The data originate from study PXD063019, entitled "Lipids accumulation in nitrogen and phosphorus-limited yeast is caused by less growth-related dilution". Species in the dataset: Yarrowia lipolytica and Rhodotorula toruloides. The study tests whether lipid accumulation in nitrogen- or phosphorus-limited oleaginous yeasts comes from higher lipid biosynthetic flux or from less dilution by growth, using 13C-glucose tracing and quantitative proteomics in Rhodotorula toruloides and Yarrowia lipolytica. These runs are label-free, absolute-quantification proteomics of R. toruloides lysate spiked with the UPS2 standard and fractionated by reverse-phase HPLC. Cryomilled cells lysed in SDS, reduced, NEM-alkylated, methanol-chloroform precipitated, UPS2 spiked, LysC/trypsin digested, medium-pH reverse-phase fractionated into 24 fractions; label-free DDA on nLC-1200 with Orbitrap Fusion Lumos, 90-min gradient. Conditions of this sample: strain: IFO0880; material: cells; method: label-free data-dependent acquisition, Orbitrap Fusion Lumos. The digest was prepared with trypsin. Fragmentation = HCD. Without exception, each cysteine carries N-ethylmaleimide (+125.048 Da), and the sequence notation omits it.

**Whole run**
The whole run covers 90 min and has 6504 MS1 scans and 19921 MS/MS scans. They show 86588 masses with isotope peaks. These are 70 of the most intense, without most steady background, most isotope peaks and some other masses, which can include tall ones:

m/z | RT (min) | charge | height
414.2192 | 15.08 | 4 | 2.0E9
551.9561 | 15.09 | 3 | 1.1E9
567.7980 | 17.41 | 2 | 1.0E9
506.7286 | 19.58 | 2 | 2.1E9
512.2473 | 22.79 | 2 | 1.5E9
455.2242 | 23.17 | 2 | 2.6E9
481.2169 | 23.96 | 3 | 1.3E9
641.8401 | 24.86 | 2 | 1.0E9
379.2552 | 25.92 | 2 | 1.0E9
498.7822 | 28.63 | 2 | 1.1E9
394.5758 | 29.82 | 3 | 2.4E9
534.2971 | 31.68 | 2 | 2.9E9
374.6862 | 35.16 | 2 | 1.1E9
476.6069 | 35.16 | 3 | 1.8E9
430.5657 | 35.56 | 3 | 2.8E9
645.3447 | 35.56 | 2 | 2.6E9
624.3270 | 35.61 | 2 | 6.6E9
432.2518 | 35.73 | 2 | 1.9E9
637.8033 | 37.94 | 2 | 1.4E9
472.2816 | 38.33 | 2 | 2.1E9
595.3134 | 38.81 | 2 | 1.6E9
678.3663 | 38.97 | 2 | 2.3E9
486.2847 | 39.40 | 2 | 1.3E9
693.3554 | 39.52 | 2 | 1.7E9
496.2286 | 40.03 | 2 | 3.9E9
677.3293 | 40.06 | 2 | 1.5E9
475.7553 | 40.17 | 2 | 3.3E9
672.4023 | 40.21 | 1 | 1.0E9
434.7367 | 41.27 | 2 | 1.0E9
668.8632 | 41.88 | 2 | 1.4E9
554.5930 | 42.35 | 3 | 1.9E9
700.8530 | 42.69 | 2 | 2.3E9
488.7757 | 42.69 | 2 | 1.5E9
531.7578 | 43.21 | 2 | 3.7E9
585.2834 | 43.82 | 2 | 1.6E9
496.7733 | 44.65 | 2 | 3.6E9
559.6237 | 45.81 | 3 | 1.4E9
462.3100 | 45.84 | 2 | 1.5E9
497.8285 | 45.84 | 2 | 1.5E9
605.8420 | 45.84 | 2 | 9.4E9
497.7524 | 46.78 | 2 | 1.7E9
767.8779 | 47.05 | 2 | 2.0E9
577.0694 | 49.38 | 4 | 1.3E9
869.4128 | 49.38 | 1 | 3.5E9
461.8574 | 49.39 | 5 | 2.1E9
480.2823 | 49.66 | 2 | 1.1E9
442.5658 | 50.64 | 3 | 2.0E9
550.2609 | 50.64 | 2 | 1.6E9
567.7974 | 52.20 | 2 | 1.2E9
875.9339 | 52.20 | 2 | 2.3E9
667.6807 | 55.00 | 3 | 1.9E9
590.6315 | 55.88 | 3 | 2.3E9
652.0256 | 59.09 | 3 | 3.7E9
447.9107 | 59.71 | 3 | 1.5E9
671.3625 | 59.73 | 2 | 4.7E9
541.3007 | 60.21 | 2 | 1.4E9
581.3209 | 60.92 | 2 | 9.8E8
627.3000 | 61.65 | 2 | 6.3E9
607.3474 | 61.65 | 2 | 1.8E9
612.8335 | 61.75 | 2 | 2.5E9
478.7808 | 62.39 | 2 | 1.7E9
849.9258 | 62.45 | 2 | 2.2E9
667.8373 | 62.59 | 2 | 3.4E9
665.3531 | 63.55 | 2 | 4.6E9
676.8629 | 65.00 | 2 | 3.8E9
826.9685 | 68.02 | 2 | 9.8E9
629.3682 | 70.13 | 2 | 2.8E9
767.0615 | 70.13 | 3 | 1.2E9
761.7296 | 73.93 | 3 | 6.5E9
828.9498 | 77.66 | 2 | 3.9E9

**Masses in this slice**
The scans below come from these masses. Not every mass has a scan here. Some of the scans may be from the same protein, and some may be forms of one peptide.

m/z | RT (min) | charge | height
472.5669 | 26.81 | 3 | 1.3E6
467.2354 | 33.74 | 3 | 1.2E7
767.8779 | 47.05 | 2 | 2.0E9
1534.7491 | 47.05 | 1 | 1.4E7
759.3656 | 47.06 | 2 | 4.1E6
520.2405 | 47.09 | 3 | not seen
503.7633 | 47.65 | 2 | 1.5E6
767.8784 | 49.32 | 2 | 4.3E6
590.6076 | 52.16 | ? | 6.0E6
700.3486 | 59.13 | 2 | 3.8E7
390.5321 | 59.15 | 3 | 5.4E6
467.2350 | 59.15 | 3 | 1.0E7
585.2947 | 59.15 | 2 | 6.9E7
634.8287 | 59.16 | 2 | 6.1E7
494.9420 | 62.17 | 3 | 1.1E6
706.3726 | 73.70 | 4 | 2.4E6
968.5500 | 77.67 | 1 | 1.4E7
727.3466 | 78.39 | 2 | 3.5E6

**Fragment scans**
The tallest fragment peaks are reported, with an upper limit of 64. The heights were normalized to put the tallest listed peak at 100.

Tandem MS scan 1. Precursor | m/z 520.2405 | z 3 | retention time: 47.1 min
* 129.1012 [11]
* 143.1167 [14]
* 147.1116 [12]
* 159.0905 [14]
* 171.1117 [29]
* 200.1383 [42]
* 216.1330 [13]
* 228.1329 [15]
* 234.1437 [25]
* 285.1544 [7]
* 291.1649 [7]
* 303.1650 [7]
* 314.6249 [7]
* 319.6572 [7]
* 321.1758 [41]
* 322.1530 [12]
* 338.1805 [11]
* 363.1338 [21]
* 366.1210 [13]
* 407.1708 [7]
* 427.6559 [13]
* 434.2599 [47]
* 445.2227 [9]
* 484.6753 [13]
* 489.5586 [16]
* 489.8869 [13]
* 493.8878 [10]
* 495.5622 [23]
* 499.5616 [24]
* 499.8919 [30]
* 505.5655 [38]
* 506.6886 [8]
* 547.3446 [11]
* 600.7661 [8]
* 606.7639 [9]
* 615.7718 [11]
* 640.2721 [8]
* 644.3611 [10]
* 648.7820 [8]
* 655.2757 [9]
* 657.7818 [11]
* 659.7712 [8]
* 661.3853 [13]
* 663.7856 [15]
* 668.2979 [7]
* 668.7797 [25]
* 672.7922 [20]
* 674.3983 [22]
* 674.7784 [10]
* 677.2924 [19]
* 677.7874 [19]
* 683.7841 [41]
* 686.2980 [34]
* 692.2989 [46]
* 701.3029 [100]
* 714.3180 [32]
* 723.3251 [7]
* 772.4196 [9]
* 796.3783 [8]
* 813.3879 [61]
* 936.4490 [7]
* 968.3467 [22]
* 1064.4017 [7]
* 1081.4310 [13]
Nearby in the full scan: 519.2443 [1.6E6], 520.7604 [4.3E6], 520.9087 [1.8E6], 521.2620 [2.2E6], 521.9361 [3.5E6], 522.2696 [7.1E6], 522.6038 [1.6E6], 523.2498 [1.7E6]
Ion assignments: {"147.1116": "y1 +K", "234.1437": "y2 +S", "321.1758": "y3 +S", "434.2599": "y4 +L", "547.3446": "y5 +I", "661.3853": "y6 +N", "171.1117": "b2 +IG", "285.1544": "b3 +N", "129.1012": "y1-H2O", "216.1330": "y2-H2O", "303.1650": "y3-H2O", "644.3611": "y6-NH3", "796.3783": "y7-H2O", "686.2980": "y13-NH3^2", "143.1167": "a2"}
Shortlist:
- IGNTGGMNENILSSK and an aluminium ion in place of three protons (+23.958 Da), position not fixed by the fragments, probability 0.90

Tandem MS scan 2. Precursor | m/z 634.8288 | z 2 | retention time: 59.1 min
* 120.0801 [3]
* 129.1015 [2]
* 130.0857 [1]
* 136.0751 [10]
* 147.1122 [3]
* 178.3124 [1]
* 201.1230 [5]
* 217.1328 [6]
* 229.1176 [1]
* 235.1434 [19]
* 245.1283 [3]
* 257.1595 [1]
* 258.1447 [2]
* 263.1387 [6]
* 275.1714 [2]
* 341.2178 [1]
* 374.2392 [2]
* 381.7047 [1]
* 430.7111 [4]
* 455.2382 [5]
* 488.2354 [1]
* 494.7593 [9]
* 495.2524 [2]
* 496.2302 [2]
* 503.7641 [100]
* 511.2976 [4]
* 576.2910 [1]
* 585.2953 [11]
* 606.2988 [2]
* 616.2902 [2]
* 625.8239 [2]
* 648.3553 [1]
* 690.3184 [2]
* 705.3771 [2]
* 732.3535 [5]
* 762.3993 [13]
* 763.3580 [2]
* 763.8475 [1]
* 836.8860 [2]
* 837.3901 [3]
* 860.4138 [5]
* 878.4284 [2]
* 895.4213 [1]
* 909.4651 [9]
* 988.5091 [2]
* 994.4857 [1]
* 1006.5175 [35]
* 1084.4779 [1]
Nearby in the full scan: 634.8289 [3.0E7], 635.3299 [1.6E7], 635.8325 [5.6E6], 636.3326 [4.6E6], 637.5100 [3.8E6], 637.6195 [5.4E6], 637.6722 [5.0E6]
Ion assignments: {"147.1122": "y1 +K", "275.1714": "y2 +Q", "374.2392": "y3 +V", "511.2976": "y4 +H", "648.3553": "y5 +H", "705.3771": "y6 +G", "762.3993": "y7 +G", "381.7047": "y7^2", "909.4651": "y8 +F", "455.2382": "y8^2", "1006.5175": "y9 +P", "503.7641": "y9^2", "585.2953": "y10^2 +Y", "263.1387": "b2 +VY", "895.4213": "b8", "994.4857": "b9 +V", "129.1015": "y1-H2O", "130.0857": "y1-NH3", "257.1595": "y2-H2O", "258.1447": "y2-NH3", "495.2524": "y9-NH3^2", "245.1283": "b2-H2O", "235.1434": "a2", "625.8239": "precursor-H2O^2", "496.2302": "int. PFGGH", "120.0801": "F immonium", "136.0751": "Y immonium"}
Shortlist:
- VYPFGGHHVQK, probability 0.99

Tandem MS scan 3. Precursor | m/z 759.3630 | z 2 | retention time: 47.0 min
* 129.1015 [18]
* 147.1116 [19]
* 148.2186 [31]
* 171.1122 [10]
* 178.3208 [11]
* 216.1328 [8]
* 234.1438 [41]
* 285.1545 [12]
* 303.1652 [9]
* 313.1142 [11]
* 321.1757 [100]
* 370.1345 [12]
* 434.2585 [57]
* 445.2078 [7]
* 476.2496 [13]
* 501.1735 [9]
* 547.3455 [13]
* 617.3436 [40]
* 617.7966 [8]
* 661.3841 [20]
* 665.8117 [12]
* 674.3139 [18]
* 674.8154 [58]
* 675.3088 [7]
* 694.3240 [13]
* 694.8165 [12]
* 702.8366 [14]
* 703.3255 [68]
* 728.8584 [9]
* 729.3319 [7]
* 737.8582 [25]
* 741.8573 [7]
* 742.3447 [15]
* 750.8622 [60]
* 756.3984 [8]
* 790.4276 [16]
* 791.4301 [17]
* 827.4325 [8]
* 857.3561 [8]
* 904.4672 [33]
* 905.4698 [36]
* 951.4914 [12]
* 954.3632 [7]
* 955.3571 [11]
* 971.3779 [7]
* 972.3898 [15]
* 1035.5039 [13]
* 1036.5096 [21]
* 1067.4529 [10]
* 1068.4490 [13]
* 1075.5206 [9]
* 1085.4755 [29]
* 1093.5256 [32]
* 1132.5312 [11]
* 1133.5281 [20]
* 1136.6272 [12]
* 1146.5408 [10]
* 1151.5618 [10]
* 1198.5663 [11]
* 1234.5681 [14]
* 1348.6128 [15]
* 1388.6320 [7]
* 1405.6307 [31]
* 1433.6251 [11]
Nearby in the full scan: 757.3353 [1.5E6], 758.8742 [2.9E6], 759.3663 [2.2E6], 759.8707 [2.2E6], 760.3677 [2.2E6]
Ion assignments: -
Shortlist: no peptide assigned

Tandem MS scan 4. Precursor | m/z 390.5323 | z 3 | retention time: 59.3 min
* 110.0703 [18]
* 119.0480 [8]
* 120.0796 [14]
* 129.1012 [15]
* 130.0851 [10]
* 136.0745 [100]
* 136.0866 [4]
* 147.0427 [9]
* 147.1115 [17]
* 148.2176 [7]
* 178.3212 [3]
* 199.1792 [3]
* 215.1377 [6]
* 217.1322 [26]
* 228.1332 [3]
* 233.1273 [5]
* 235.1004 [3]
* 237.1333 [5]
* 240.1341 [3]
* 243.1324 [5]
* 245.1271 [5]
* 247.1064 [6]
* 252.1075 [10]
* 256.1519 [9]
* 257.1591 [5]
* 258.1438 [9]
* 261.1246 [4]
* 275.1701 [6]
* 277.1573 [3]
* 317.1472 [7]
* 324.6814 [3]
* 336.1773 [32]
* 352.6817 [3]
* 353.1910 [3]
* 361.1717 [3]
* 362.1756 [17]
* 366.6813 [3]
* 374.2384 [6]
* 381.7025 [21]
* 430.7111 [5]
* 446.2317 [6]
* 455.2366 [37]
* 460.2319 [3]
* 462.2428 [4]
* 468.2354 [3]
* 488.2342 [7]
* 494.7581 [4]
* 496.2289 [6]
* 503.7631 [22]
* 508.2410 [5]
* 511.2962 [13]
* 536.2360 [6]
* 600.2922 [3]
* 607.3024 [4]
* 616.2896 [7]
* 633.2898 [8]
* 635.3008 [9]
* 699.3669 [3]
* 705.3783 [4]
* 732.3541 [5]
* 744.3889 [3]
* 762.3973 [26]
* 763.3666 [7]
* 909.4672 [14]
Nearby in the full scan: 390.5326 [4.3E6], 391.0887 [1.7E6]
Relative to scan 2, this peptide measures about 99.07 Da lighter. The two peak together, so the shorter may have broken off the longer in the ion source. Shared peaks include scan 2's y3, y4, y6, y7, y7^2, y8, y8^2 and y9^2.
Ion assignments: {"147.1115": "y1 +K", "275.1701": "y2 +Q", "374.2384": "y3 +V", "511.2962": "y4 +H", "256.1519": "y4^2", "324.6814": "y5^2 +H", "705.3783": "y6 +G", "353.1910": "y6^2", "762.3973": "y7 +G", "381.7025": "y7^2", "909.4672": "y8 +F", "455.2366": "y8^2", "503.7631": "y9^2 +P", "336.1773": "y9^3", "261.1246": "b2 +YP", "129.1012": "y1-H2O", "130.0851": "y1-NH3", "257.1591": "y2-H2O", "258.1438": "y2-NH3", "233.1273": "a2", "217.1322": "int. PF-CO", "228.1332": "int. VQ", "237.1333": "int. HV", "245.1271": "int. PF", "252.1075": "int. GGH", "496.2289": "int. PFGGH", "633.2898": "int. PFGGHH", "110.0703": "H immonium", "120.0796": "F immonium", "136.0745": "Y immonium"}
Shortlist:
- YPFGGHHVQK, probability 0.99

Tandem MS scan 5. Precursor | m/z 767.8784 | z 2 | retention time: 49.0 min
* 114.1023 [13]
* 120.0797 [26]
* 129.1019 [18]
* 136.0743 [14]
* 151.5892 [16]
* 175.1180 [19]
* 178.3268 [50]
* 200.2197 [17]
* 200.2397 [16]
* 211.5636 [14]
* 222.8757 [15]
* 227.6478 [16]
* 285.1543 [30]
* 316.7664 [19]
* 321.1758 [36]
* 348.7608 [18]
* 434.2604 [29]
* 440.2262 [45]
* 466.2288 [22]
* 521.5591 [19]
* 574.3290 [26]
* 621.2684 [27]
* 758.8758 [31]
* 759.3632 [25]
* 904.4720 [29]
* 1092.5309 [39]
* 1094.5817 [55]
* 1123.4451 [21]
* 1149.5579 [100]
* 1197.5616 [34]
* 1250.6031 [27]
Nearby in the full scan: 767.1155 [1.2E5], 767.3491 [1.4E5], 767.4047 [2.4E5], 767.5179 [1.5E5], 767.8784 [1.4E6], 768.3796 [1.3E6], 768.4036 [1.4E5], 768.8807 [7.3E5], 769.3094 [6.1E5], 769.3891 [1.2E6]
Compared with scan 1, the neutral mass is about 23.96 Da lighter. Recurring here: that scan's b3, y3 and y4.
Ion assignments: {"321.1758": "y3 +SSK", "434.2604": "y4 +L", "904.4720": "y8", "1092.5309": "y10 +GM", "1149.5579": "y11 +G", "1250.6031": "y12 +T", "285.1543": "b3 +IGN", "129.1019": "y1-H2O", "1197.5616": "b12-NH3", "758.8758": "precursor-H2O^2", "759.3632": "precursor-NH3^2"}
Shortlist:
- IGNTGGMNENILSSK, probability 0.90

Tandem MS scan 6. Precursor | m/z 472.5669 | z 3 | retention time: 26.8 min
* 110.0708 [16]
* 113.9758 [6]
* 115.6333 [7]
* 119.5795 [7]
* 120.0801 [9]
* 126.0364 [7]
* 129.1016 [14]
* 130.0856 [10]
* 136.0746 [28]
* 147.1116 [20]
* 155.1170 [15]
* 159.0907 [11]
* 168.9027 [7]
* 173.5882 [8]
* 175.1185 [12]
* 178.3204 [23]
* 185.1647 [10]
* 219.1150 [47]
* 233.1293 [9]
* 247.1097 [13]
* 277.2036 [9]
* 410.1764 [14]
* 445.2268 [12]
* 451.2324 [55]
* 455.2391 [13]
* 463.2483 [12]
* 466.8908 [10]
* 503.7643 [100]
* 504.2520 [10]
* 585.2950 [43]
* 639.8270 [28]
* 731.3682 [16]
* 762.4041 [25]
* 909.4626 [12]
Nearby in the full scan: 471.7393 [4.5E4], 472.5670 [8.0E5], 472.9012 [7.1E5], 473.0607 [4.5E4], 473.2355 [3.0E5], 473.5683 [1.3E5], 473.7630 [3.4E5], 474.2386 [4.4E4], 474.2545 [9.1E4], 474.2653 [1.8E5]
Relative to scan 2, the neutral mass is about 147.04 Da heavier. Recurring here: that scan's y1, y7, y8, y8^2, y9^2 and y10^2. Shifted by that mass: scan 2's b2 to 410.1764 (b3 here).
Ion assignments: {"147.1116": "y1 +K", "762.4041": "y7", "909.4626": "y8 +F", "455.2391": "y8^2", "503.7643": "y9^2 +P", "585.2950": "y10^2 +Y", "247.1097": "b2 +M(+15.99)V", "410.1764": "b3 +Y", "129.1016": "y1-H2O", "130.0856": "y1-NH3", "219.1150": "a2", "451.2324": "precursor-CH4SO^3", "466.8908": "precursor-NH3^3", "110.0708": "H immonium", "120.0801": "F immonium", "136.0746": "Y immonium"}
Shortlist:
- M(+15.99)VYPFGGHHVQK, probability 0.90

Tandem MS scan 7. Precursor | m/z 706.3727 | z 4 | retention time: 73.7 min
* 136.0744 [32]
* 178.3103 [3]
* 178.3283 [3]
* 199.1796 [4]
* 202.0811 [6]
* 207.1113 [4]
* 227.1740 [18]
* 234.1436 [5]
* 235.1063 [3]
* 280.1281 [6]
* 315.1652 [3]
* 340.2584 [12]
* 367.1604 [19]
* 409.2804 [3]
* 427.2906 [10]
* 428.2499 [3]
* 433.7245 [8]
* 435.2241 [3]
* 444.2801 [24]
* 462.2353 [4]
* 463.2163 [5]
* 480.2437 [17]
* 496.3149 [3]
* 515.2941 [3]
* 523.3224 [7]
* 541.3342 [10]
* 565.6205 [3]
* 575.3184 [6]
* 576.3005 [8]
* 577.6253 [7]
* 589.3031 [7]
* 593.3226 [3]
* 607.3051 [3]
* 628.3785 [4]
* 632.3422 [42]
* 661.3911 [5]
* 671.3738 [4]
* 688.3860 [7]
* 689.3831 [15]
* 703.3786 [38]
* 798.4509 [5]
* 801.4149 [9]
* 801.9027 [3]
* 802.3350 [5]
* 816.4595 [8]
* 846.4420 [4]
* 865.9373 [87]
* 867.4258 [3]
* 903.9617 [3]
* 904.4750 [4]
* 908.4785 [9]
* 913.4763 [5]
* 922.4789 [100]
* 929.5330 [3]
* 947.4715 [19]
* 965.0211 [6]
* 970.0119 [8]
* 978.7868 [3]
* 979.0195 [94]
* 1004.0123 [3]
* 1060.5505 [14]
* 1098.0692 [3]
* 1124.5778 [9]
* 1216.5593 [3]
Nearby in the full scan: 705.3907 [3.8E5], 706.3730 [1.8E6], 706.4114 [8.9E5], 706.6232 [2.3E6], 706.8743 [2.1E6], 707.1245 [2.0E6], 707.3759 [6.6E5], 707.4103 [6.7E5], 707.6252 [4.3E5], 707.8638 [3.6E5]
Ion assignments: {"234.1436": "y2 +SK", "444.2801": "y4 +PI", "575.3184": "y5 +M", "632.3422": "y6 +G", "703.3786": "y7 +A", "433.7245": "y8^2 +Y", "846.4420": "y15^2", "903.9617": "y16^2 +D", "947.4715": "y17^2 +S", "1004.0123": "y18^2 +I", "515.2941": "b5", "628.3785": "b6 +I", "816.4595": "b8 +ST", "929.5330": "b9 +I", "801.4149": "b15^2", "865.9373": "b16^2 +E", "577.6253": "b16^3", "922.4789": "b17^2 +L", "979.0195": "b18^2 +L", "1060.5505": "b19^2 +Y", "1124.5778": "b21^2 +AG", "798.4509": "b8-H2O", "913.4763": "b17-H2O^2", "970.0119": "b18-H2O^2", "199.1796": "int. LL-CO", "207.1113": "int. YA-CO", "227.1740": "int. LL", "235.1063": "int. YA", "136.0744": "Y immonium"}
Shortlist:
- KPAAFISTISDERGQELLYAGMPISK, probability 0.99

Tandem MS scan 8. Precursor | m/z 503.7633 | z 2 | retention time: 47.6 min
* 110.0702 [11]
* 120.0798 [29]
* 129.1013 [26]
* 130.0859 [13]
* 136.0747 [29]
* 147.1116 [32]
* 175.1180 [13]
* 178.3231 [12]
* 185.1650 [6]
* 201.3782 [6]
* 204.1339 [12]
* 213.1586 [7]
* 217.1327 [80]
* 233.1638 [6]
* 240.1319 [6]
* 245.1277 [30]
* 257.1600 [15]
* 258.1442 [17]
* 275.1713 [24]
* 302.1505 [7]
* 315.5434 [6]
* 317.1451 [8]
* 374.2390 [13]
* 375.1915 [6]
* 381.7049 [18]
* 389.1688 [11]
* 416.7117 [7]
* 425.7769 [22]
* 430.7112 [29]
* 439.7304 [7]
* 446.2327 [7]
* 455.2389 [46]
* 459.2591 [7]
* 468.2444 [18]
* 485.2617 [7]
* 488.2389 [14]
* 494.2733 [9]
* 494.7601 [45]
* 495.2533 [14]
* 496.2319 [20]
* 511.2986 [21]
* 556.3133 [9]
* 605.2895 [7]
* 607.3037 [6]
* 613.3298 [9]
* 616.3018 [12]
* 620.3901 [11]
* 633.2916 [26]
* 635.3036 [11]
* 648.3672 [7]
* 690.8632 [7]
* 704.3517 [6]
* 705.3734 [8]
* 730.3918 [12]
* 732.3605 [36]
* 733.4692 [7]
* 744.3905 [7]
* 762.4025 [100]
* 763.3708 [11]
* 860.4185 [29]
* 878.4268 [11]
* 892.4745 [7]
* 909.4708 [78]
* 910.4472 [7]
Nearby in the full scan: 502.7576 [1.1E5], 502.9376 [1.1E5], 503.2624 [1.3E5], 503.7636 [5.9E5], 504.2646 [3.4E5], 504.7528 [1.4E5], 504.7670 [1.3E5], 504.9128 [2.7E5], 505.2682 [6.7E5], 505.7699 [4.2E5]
Compared with scan 4, the neutral mass is about 163.06 Da lighter. The peaks in common include scan 4's y2, y3, y4, y6, y7, y7^2, y8 and y8^2.
Ion assignments: {"147.1116": "y1 +K", "275.1713": "y2 +Q", "374.2390": "y3 +V", "511.2986": "y4 +H", "648.3672": "y5 +H", "705.3734": "y6 +G", "762.4025": "y7 +G", "381.7049": "y7^2", "909.4708": "y8 +F", "455.2389": "y8^2", "245.1277": "b2 +PF", "302.1505": "b3 +G", "496.2319": "b5 +GH", "633.2916": "b6 +H", "317.1451": "b6^2", "732.3605": "b7 +V", "860.4185": "b8 +Q", "430.7112": "b8^2", "129.1013": "y1-H2O", "130.0859": "y1-NH3", "257.1600": "y2-H2O", "258.1442": "y2-NH3", "494.2733": "y4-NH3", "217.1327": "a2", "494.7601": "precursor-H2O^2", "495.2533": "precursor-NH3^2", "389.1688": "int. GGHH", "110.0702": "H immonium", "120.0798": "F immonium"}
Shortlist:
- PFGGHHVQK, probability 0.99

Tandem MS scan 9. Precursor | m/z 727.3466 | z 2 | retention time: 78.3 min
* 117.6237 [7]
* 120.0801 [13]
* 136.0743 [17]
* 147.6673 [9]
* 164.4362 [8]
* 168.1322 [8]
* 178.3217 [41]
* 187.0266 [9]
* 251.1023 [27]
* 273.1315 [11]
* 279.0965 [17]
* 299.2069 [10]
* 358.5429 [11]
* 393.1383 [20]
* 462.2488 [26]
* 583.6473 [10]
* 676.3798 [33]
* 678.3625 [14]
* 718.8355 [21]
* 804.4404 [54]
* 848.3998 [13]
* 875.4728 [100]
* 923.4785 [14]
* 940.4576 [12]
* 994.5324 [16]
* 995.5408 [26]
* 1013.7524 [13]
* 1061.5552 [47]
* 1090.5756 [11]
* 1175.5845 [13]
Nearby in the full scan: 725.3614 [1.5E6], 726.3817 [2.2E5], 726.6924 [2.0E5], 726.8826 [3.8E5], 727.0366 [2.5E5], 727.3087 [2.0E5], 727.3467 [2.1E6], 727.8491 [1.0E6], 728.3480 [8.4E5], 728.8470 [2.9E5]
Ion assignments: {"462.2488": "y4", "676.3798": "y6 +TL", "804.4404": "y7 +Q", "875.4728": "y8 +A", "1061.5552": "y9 +W", "1175.5845": "y10 +N", "279.0965": "b2 +DY", "393.1383": "b3 +N", "251.1023": "a2", "718.8355": "precursor-NH3^2", "136.0743": "Y immonium"}
Shortlist:
- DYNWAQTLGMVR, probability 0.99

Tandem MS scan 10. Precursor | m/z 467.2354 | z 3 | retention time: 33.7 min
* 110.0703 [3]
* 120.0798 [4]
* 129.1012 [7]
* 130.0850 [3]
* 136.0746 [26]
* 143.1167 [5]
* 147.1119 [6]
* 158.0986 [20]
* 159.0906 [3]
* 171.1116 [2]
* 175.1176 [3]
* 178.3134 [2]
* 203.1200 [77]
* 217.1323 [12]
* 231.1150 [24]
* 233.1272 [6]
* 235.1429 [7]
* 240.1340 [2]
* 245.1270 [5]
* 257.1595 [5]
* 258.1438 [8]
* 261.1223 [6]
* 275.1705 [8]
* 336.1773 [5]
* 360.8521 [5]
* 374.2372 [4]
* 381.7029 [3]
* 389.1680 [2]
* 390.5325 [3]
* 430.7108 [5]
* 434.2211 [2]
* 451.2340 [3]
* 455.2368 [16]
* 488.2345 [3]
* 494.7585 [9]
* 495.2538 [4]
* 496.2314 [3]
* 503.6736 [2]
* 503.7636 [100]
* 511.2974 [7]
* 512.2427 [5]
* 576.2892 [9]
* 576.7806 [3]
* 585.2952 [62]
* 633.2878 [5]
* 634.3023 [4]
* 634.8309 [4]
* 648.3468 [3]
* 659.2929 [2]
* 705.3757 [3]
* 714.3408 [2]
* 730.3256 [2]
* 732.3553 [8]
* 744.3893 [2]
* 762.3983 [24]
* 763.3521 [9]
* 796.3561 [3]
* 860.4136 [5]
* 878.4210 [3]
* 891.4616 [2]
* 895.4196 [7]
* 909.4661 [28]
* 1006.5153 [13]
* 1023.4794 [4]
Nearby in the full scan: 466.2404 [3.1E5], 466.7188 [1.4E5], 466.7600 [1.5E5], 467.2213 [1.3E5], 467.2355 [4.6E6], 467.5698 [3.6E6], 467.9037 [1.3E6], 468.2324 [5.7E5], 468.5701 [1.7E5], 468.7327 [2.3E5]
Compared with scan 6, the neutral mass is about 15.99 Da lighter. Shared peaks include scan 6's y1, y7, y8, y8^2, y9^2 and y10^2. Shifted by that mass: scan 6's b2 to 231.1150.
Ion assignments: {"147.1119": "y1 +K", "275.1705": "y2 +Q", "374.2372": "y3 +V", "511.2974": "y4 +H", "705.3757": "y6 +GH", "762.3983": "y7 +G", "381.7029": "y7^2", "909.4661": "y8 +F", "455.2368": "y8^2", "1006.5153": "y9 +P", "503.7636": "y9^2", "336.1773": "y9^3", "585.2952": "y10^2 +Y", "390.5325": "y10^3", "634.8309": "y11^2 +V", "231.1150": "b2 +MV", "129.1012": "y1-H2O", "130.0850": "y1-NH3", "257.1595": "y2-H2O", "258.1438": "y2-NH3", "495.2538": "y9-NH3^2", "576.7806": "y10-NH3^2", "203.1200": "a2", "217.1323": "int. PF-CO", "233.1272": "int. YP-CO", "245.1270": "int. PF", "261.1223": "int. YP", "389.1680": "int. GGHH", "496.2314": "int. PFGGH", "633.2878": "int. PFGGHH", "110.0703": "H immonium", "120.0798": "F immonium", "136.0746": "Y immonium"}
Shortlist:
- MVYPFGGHHVQK, probability 0.99

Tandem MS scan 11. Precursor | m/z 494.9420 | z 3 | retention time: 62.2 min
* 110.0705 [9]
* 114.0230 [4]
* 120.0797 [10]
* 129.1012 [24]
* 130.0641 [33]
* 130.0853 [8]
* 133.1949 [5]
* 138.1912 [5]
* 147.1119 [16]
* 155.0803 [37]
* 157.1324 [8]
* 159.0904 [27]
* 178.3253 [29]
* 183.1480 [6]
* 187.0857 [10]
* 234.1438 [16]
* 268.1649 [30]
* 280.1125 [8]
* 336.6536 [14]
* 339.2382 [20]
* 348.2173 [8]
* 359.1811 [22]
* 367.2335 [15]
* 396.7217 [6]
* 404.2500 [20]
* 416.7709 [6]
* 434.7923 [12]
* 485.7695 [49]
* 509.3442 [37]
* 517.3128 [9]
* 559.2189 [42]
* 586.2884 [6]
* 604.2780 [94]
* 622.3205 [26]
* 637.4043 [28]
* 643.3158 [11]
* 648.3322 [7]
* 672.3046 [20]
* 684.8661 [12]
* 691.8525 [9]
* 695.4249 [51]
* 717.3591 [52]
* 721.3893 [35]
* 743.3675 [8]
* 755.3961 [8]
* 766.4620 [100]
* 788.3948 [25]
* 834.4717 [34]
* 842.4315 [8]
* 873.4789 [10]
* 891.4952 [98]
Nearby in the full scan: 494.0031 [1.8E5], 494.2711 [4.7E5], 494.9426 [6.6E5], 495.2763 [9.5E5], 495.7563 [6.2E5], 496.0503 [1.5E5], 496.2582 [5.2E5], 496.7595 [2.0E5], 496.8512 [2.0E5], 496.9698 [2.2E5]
Ion assignments: {"147.1119": "y1 +K", "604.2780": "y5", "717.3591": "y6 +I", "359.1811": "y6^2", "788.3948": "y7 +A", "339.2382": "b3 +KPI", "509.3442": "b5 +VA", "695.4249": "b6 +W", "348.2173": "b6^2", "766.4620": "b7 +A", "129.1012": "y1-H2O", "130.0853": "y1-NH3", "159.0904": "W immonium"}
Shortlist:
- KPIVAWAIGTCAK, probability 0.99

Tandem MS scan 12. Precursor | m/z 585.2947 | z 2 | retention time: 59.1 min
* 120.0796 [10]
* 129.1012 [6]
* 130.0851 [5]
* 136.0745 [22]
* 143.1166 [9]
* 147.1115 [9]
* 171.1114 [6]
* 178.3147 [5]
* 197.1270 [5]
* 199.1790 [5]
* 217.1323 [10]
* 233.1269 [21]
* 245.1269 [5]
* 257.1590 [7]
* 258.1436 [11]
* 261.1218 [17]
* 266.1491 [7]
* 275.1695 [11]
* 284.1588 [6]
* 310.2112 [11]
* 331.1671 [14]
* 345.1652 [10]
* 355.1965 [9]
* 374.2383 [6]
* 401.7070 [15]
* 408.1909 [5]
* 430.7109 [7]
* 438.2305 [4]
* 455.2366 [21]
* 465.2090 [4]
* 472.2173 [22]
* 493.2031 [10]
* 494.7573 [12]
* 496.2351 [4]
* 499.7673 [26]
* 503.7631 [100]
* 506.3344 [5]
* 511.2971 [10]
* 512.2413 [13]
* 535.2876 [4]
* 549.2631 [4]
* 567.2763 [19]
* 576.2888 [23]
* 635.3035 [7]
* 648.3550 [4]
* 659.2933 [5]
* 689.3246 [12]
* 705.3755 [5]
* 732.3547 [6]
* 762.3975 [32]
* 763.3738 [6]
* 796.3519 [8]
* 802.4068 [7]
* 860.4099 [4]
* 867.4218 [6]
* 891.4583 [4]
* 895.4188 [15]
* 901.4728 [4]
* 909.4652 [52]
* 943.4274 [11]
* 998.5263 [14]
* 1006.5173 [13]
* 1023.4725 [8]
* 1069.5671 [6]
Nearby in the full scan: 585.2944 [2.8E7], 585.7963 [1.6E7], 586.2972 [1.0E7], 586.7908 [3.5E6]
The same neutral mass as scan 4, at another charge and at about the same time. The peaks in common include that scan's y2, y3, y4, y6, y7, y8, y8^2 and y9^2.
Ion assignments: {"147.1115": "y1 +K", "275.1695": "y2 +Q", "374.2383": "y3 +V", "511.2971": "y4 +H", "648.3550": "y5 +H", "705.3755": "y6 +G", "762.3975": "y7 +G", "909.4652": "y8 +F", "455.2366": "y8^2", "1006.5173": "y9 +P", "503.7631": "y9^2", "261.1218": "b2 +YP", "408.1909": "b3 +F", "465.2090": "b4 +G", "659.2933": "b6 +GH", "796.3519": "b7 +H", "895.4188": "b8 +V", "1023.4725": "b9 +Q", "512.2413": "b9^2", "129.1012": "y1-H2O", "130.0851": "y1-NH3", "257.1590": "y2-H2O", "258.1436": "y2-NH3", "233.1269": "a2", "867.4218": "a8", "576.2888": "precursor-H2O^2", "217.1323": "int. PF-CO", "245.1269": "int. PF", "120.0796": "F immonium", "136.0745": "Y immonium"}
Shortlist:
- YPFGGHHVQK, probability 0.99

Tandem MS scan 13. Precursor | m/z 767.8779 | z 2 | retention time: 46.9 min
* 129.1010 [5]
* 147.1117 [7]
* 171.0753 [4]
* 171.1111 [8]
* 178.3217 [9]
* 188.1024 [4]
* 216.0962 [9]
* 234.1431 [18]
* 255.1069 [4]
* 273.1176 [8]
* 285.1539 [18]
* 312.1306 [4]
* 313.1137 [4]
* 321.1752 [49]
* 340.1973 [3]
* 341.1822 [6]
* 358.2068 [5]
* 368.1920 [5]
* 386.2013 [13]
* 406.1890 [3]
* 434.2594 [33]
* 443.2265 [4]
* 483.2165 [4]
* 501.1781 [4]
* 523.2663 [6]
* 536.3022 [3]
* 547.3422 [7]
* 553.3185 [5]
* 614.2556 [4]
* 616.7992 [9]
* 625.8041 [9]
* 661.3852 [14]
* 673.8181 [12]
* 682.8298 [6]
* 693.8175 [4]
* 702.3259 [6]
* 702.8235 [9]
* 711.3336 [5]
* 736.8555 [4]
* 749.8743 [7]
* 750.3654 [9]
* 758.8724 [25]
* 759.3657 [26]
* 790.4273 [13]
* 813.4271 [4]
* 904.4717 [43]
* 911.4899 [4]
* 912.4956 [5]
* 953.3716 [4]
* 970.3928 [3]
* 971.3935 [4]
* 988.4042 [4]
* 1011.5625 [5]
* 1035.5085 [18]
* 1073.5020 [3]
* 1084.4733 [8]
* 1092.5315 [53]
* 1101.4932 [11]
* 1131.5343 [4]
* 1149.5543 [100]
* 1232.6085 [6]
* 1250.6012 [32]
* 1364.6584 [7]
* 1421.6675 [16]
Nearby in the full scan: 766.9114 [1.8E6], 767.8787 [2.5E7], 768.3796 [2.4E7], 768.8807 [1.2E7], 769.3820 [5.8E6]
Same precursor as scan 5, but 2 min earlier. Shared peaks include that scan's b3, y3, y4, y8, y10, y11 and y12.
Ion assignments: {"147.1117": "y1 +K", "234.1431": "y2 +S", "321.1752": "y3 +S", "434.2594": "y4 +L", "547.3422": "y5 +I", "661.3852": "y6 +N", "790.4273": "y7 +E", "904.4717": "y8 +N", "1035.5085": "y9 +M", "1092.5315": "y10 +G", "1149.5543": "y11 +G", "1250.6012": "y12 +T", "625.8041": "y12^2", "1364.6584": "y13 +N", "682.8298": "y13^2", "1421.6675": "y14 +G", "711.3336": "y14^2", "171.1111": "b2 +IG", "285.1539": "b3 +N", "386.2013": "b4 +T", "443.2265": "b5 +G", "988.4042": "b10", "1101.4932": "b11 +I", "129.1010": "y1-H2O", "1131.5343": "y11-H2O", "616.7992": "y12-H2O^2", "673.8181": "y13-H2O^2", "702.3259": "y14-H2O^2", "702.8235": "y14-NH3^2", "368.1920": "b4-H2O", "483.2165": "b6-NH3", "614.2556": "b7-NH3", "970.3928": "b10-H2O", "971.3935": "b10-NH3", "1084.4733": "b11-NH3", "358.2068": "a4", "1073.5020": "a11", "758.8724": "precursor-H2O^2", "759.3657": "precursor-NH3^2", "188.1024": "int. NT-CO", "216.0962": "int. NT", "255.1069": "int. GNT-H2O", "273.1176": "int. GNT"}
Shortlist:
- IGNTGGMNENILSSK, probability 0.99

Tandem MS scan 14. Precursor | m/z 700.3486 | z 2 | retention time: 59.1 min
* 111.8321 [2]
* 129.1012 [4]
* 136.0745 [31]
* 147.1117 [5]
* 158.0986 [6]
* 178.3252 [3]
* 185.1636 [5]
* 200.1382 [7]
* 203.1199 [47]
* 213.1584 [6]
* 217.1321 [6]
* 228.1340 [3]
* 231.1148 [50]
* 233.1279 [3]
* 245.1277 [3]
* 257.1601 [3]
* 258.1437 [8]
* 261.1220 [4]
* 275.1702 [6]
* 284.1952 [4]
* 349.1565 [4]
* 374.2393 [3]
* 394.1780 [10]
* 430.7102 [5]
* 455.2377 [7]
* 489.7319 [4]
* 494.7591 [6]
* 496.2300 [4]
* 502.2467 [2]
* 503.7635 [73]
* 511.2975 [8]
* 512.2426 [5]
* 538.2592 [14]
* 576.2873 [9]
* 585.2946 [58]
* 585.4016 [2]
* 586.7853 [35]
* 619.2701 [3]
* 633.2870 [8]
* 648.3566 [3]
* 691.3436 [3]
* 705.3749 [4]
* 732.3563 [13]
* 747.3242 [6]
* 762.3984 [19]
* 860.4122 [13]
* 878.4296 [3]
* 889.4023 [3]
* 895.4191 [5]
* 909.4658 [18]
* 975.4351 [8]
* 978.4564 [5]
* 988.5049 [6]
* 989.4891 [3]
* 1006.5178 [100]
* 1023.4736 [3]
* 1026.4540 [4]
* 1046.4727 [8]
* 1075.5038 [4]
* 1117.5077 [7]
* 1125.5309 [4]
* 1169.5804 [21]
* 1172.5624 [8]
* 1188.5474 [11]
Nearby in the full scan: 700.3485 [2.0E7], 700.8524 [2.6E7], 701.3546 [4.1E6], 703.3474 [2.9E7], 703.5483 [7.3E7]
The same neutral mass as scan 10, at another charge, but 25 min later. Shared peaks include that scan's y4, y6, y7, y8, y8^2, y9, y9^2 and y10^2.
Ion assignments: {"147.1117": "y1 +K", "275.1702": "y2 +Q", "374.2393": "y3 +V", "511.2975": "y4 +H", "648.3566": "y5 +H", "705.3749": "y6 +G", "762.3984": "y7 +G", "909.4658": "y8 +F", "455.2377": "y8^2", "1006.5178": "y9 +P", "503.7635": "y9^2", "1169.5804": "y10 +Y", "585.2946": "y10^2", "231.1148": "b2 +MV", "394.1780": "b3 +Y", "889.4023": "b8", "1026.4540": "b9 +H", "1125.5309": "b10 +V", "129.1012": "y1-H2O", "257.1601": "y2-H2O", "258.1437": "y2-NH3", "989.4891": "y9-NH3", "203.1199": "a2", "691.3436": "precursor-H2O^2", "200.1382": "int. VQ-CO", "217.1321": "int. PF-CO", "228.1340": "int. VQ", "233.1279": "int. YP-CO", "245.1277": "int. PF", "261.1220": "int. YP", "496.2300": "int. PFGGH", "502.2467": "int. HHVQ", "633.2870": "int. PFGGHH", "136.0745": "Y immonium"}
Shortlist:
- MVYPFGGHHVQK, probability 0.99

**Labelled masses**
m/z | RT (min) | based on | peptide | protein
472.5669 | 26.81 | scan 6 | M(+15.99)VYPFGGHHVQK | ATP-citrate synthase (A0A0K3CJ29)
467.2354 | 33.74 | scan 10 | MVYPFGGHHVQK | ATP-citrate synthase (A0A0K3CJ29)
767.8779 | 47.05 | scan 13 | IGNTGGMNENILSSK | ATP-citrate synthase (A0A0K3CJ29)
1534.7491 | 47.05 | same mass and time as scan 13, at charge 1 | IGNTGGMNENILSSK | ATP-citrate synthase (A0A0K3CJ29)
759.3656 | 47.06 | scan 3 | unlabelled | -
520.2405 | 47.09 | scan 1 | IGNTGGMNENILSSK with an aluminium ion in place of three protons (+23.958 Da); the site is not settled | ATP-citrate synthase (A0A0K3CJ29)
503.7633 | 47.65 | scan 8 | PFGGHHVQK | ATP-citrate synthase (A0A0K3CJ29)
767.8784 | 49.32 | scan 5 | IGNTGGMNENILSSK | ATP-citrate synthase (A0A0K3CJ29)
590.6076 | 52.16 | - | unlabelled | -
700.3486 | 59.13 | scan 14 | MVYPFGGHHVQK | ATP-citrate synthase (A0A0K3CJ29)
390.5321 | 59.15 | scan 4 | YPFGGHHVQK | ATP-citrate synthase (A0A0K3CJ29)
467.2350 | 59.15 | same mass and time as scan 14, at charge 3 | MVYPFGGHHVQK | ATP-citrate synthase (A0A0K3CJ29)
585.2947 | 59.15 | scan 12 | YPFGGHHVQK | ATP-citrate synthase (A0A0K3CJ29)
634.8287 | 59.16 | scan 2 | VYPFGGHHVQK | ATP-citrate synthase (A0A0K3CJ29)
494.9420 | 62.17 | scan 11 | KPIVAWAIGTCAK | ATP-citrate synthase (A0A0K3CJ29)
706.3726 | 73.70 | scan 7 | KPAAFISTISDERGQELLYAGMPISK | ATP-citrate synthase (A0A0K3CJ29)
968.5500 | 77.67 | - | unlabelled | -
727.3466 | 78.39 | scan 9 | DYNWAQTLGMVR | ATP-citrate synthase (A0A0K3CJ29)

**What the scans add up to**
- Scans 1, 2, 4, 5, 6, 7, 8, 9, 10, 11, 12, 13 and 14: 8 peptides of ATP-citrate synthase (FGENESH: predicted gene_11.31, A0A0K3CJ29). These scans cover residues 579-590, 686-700, 788-800 and 874-911 of its 1157 residues.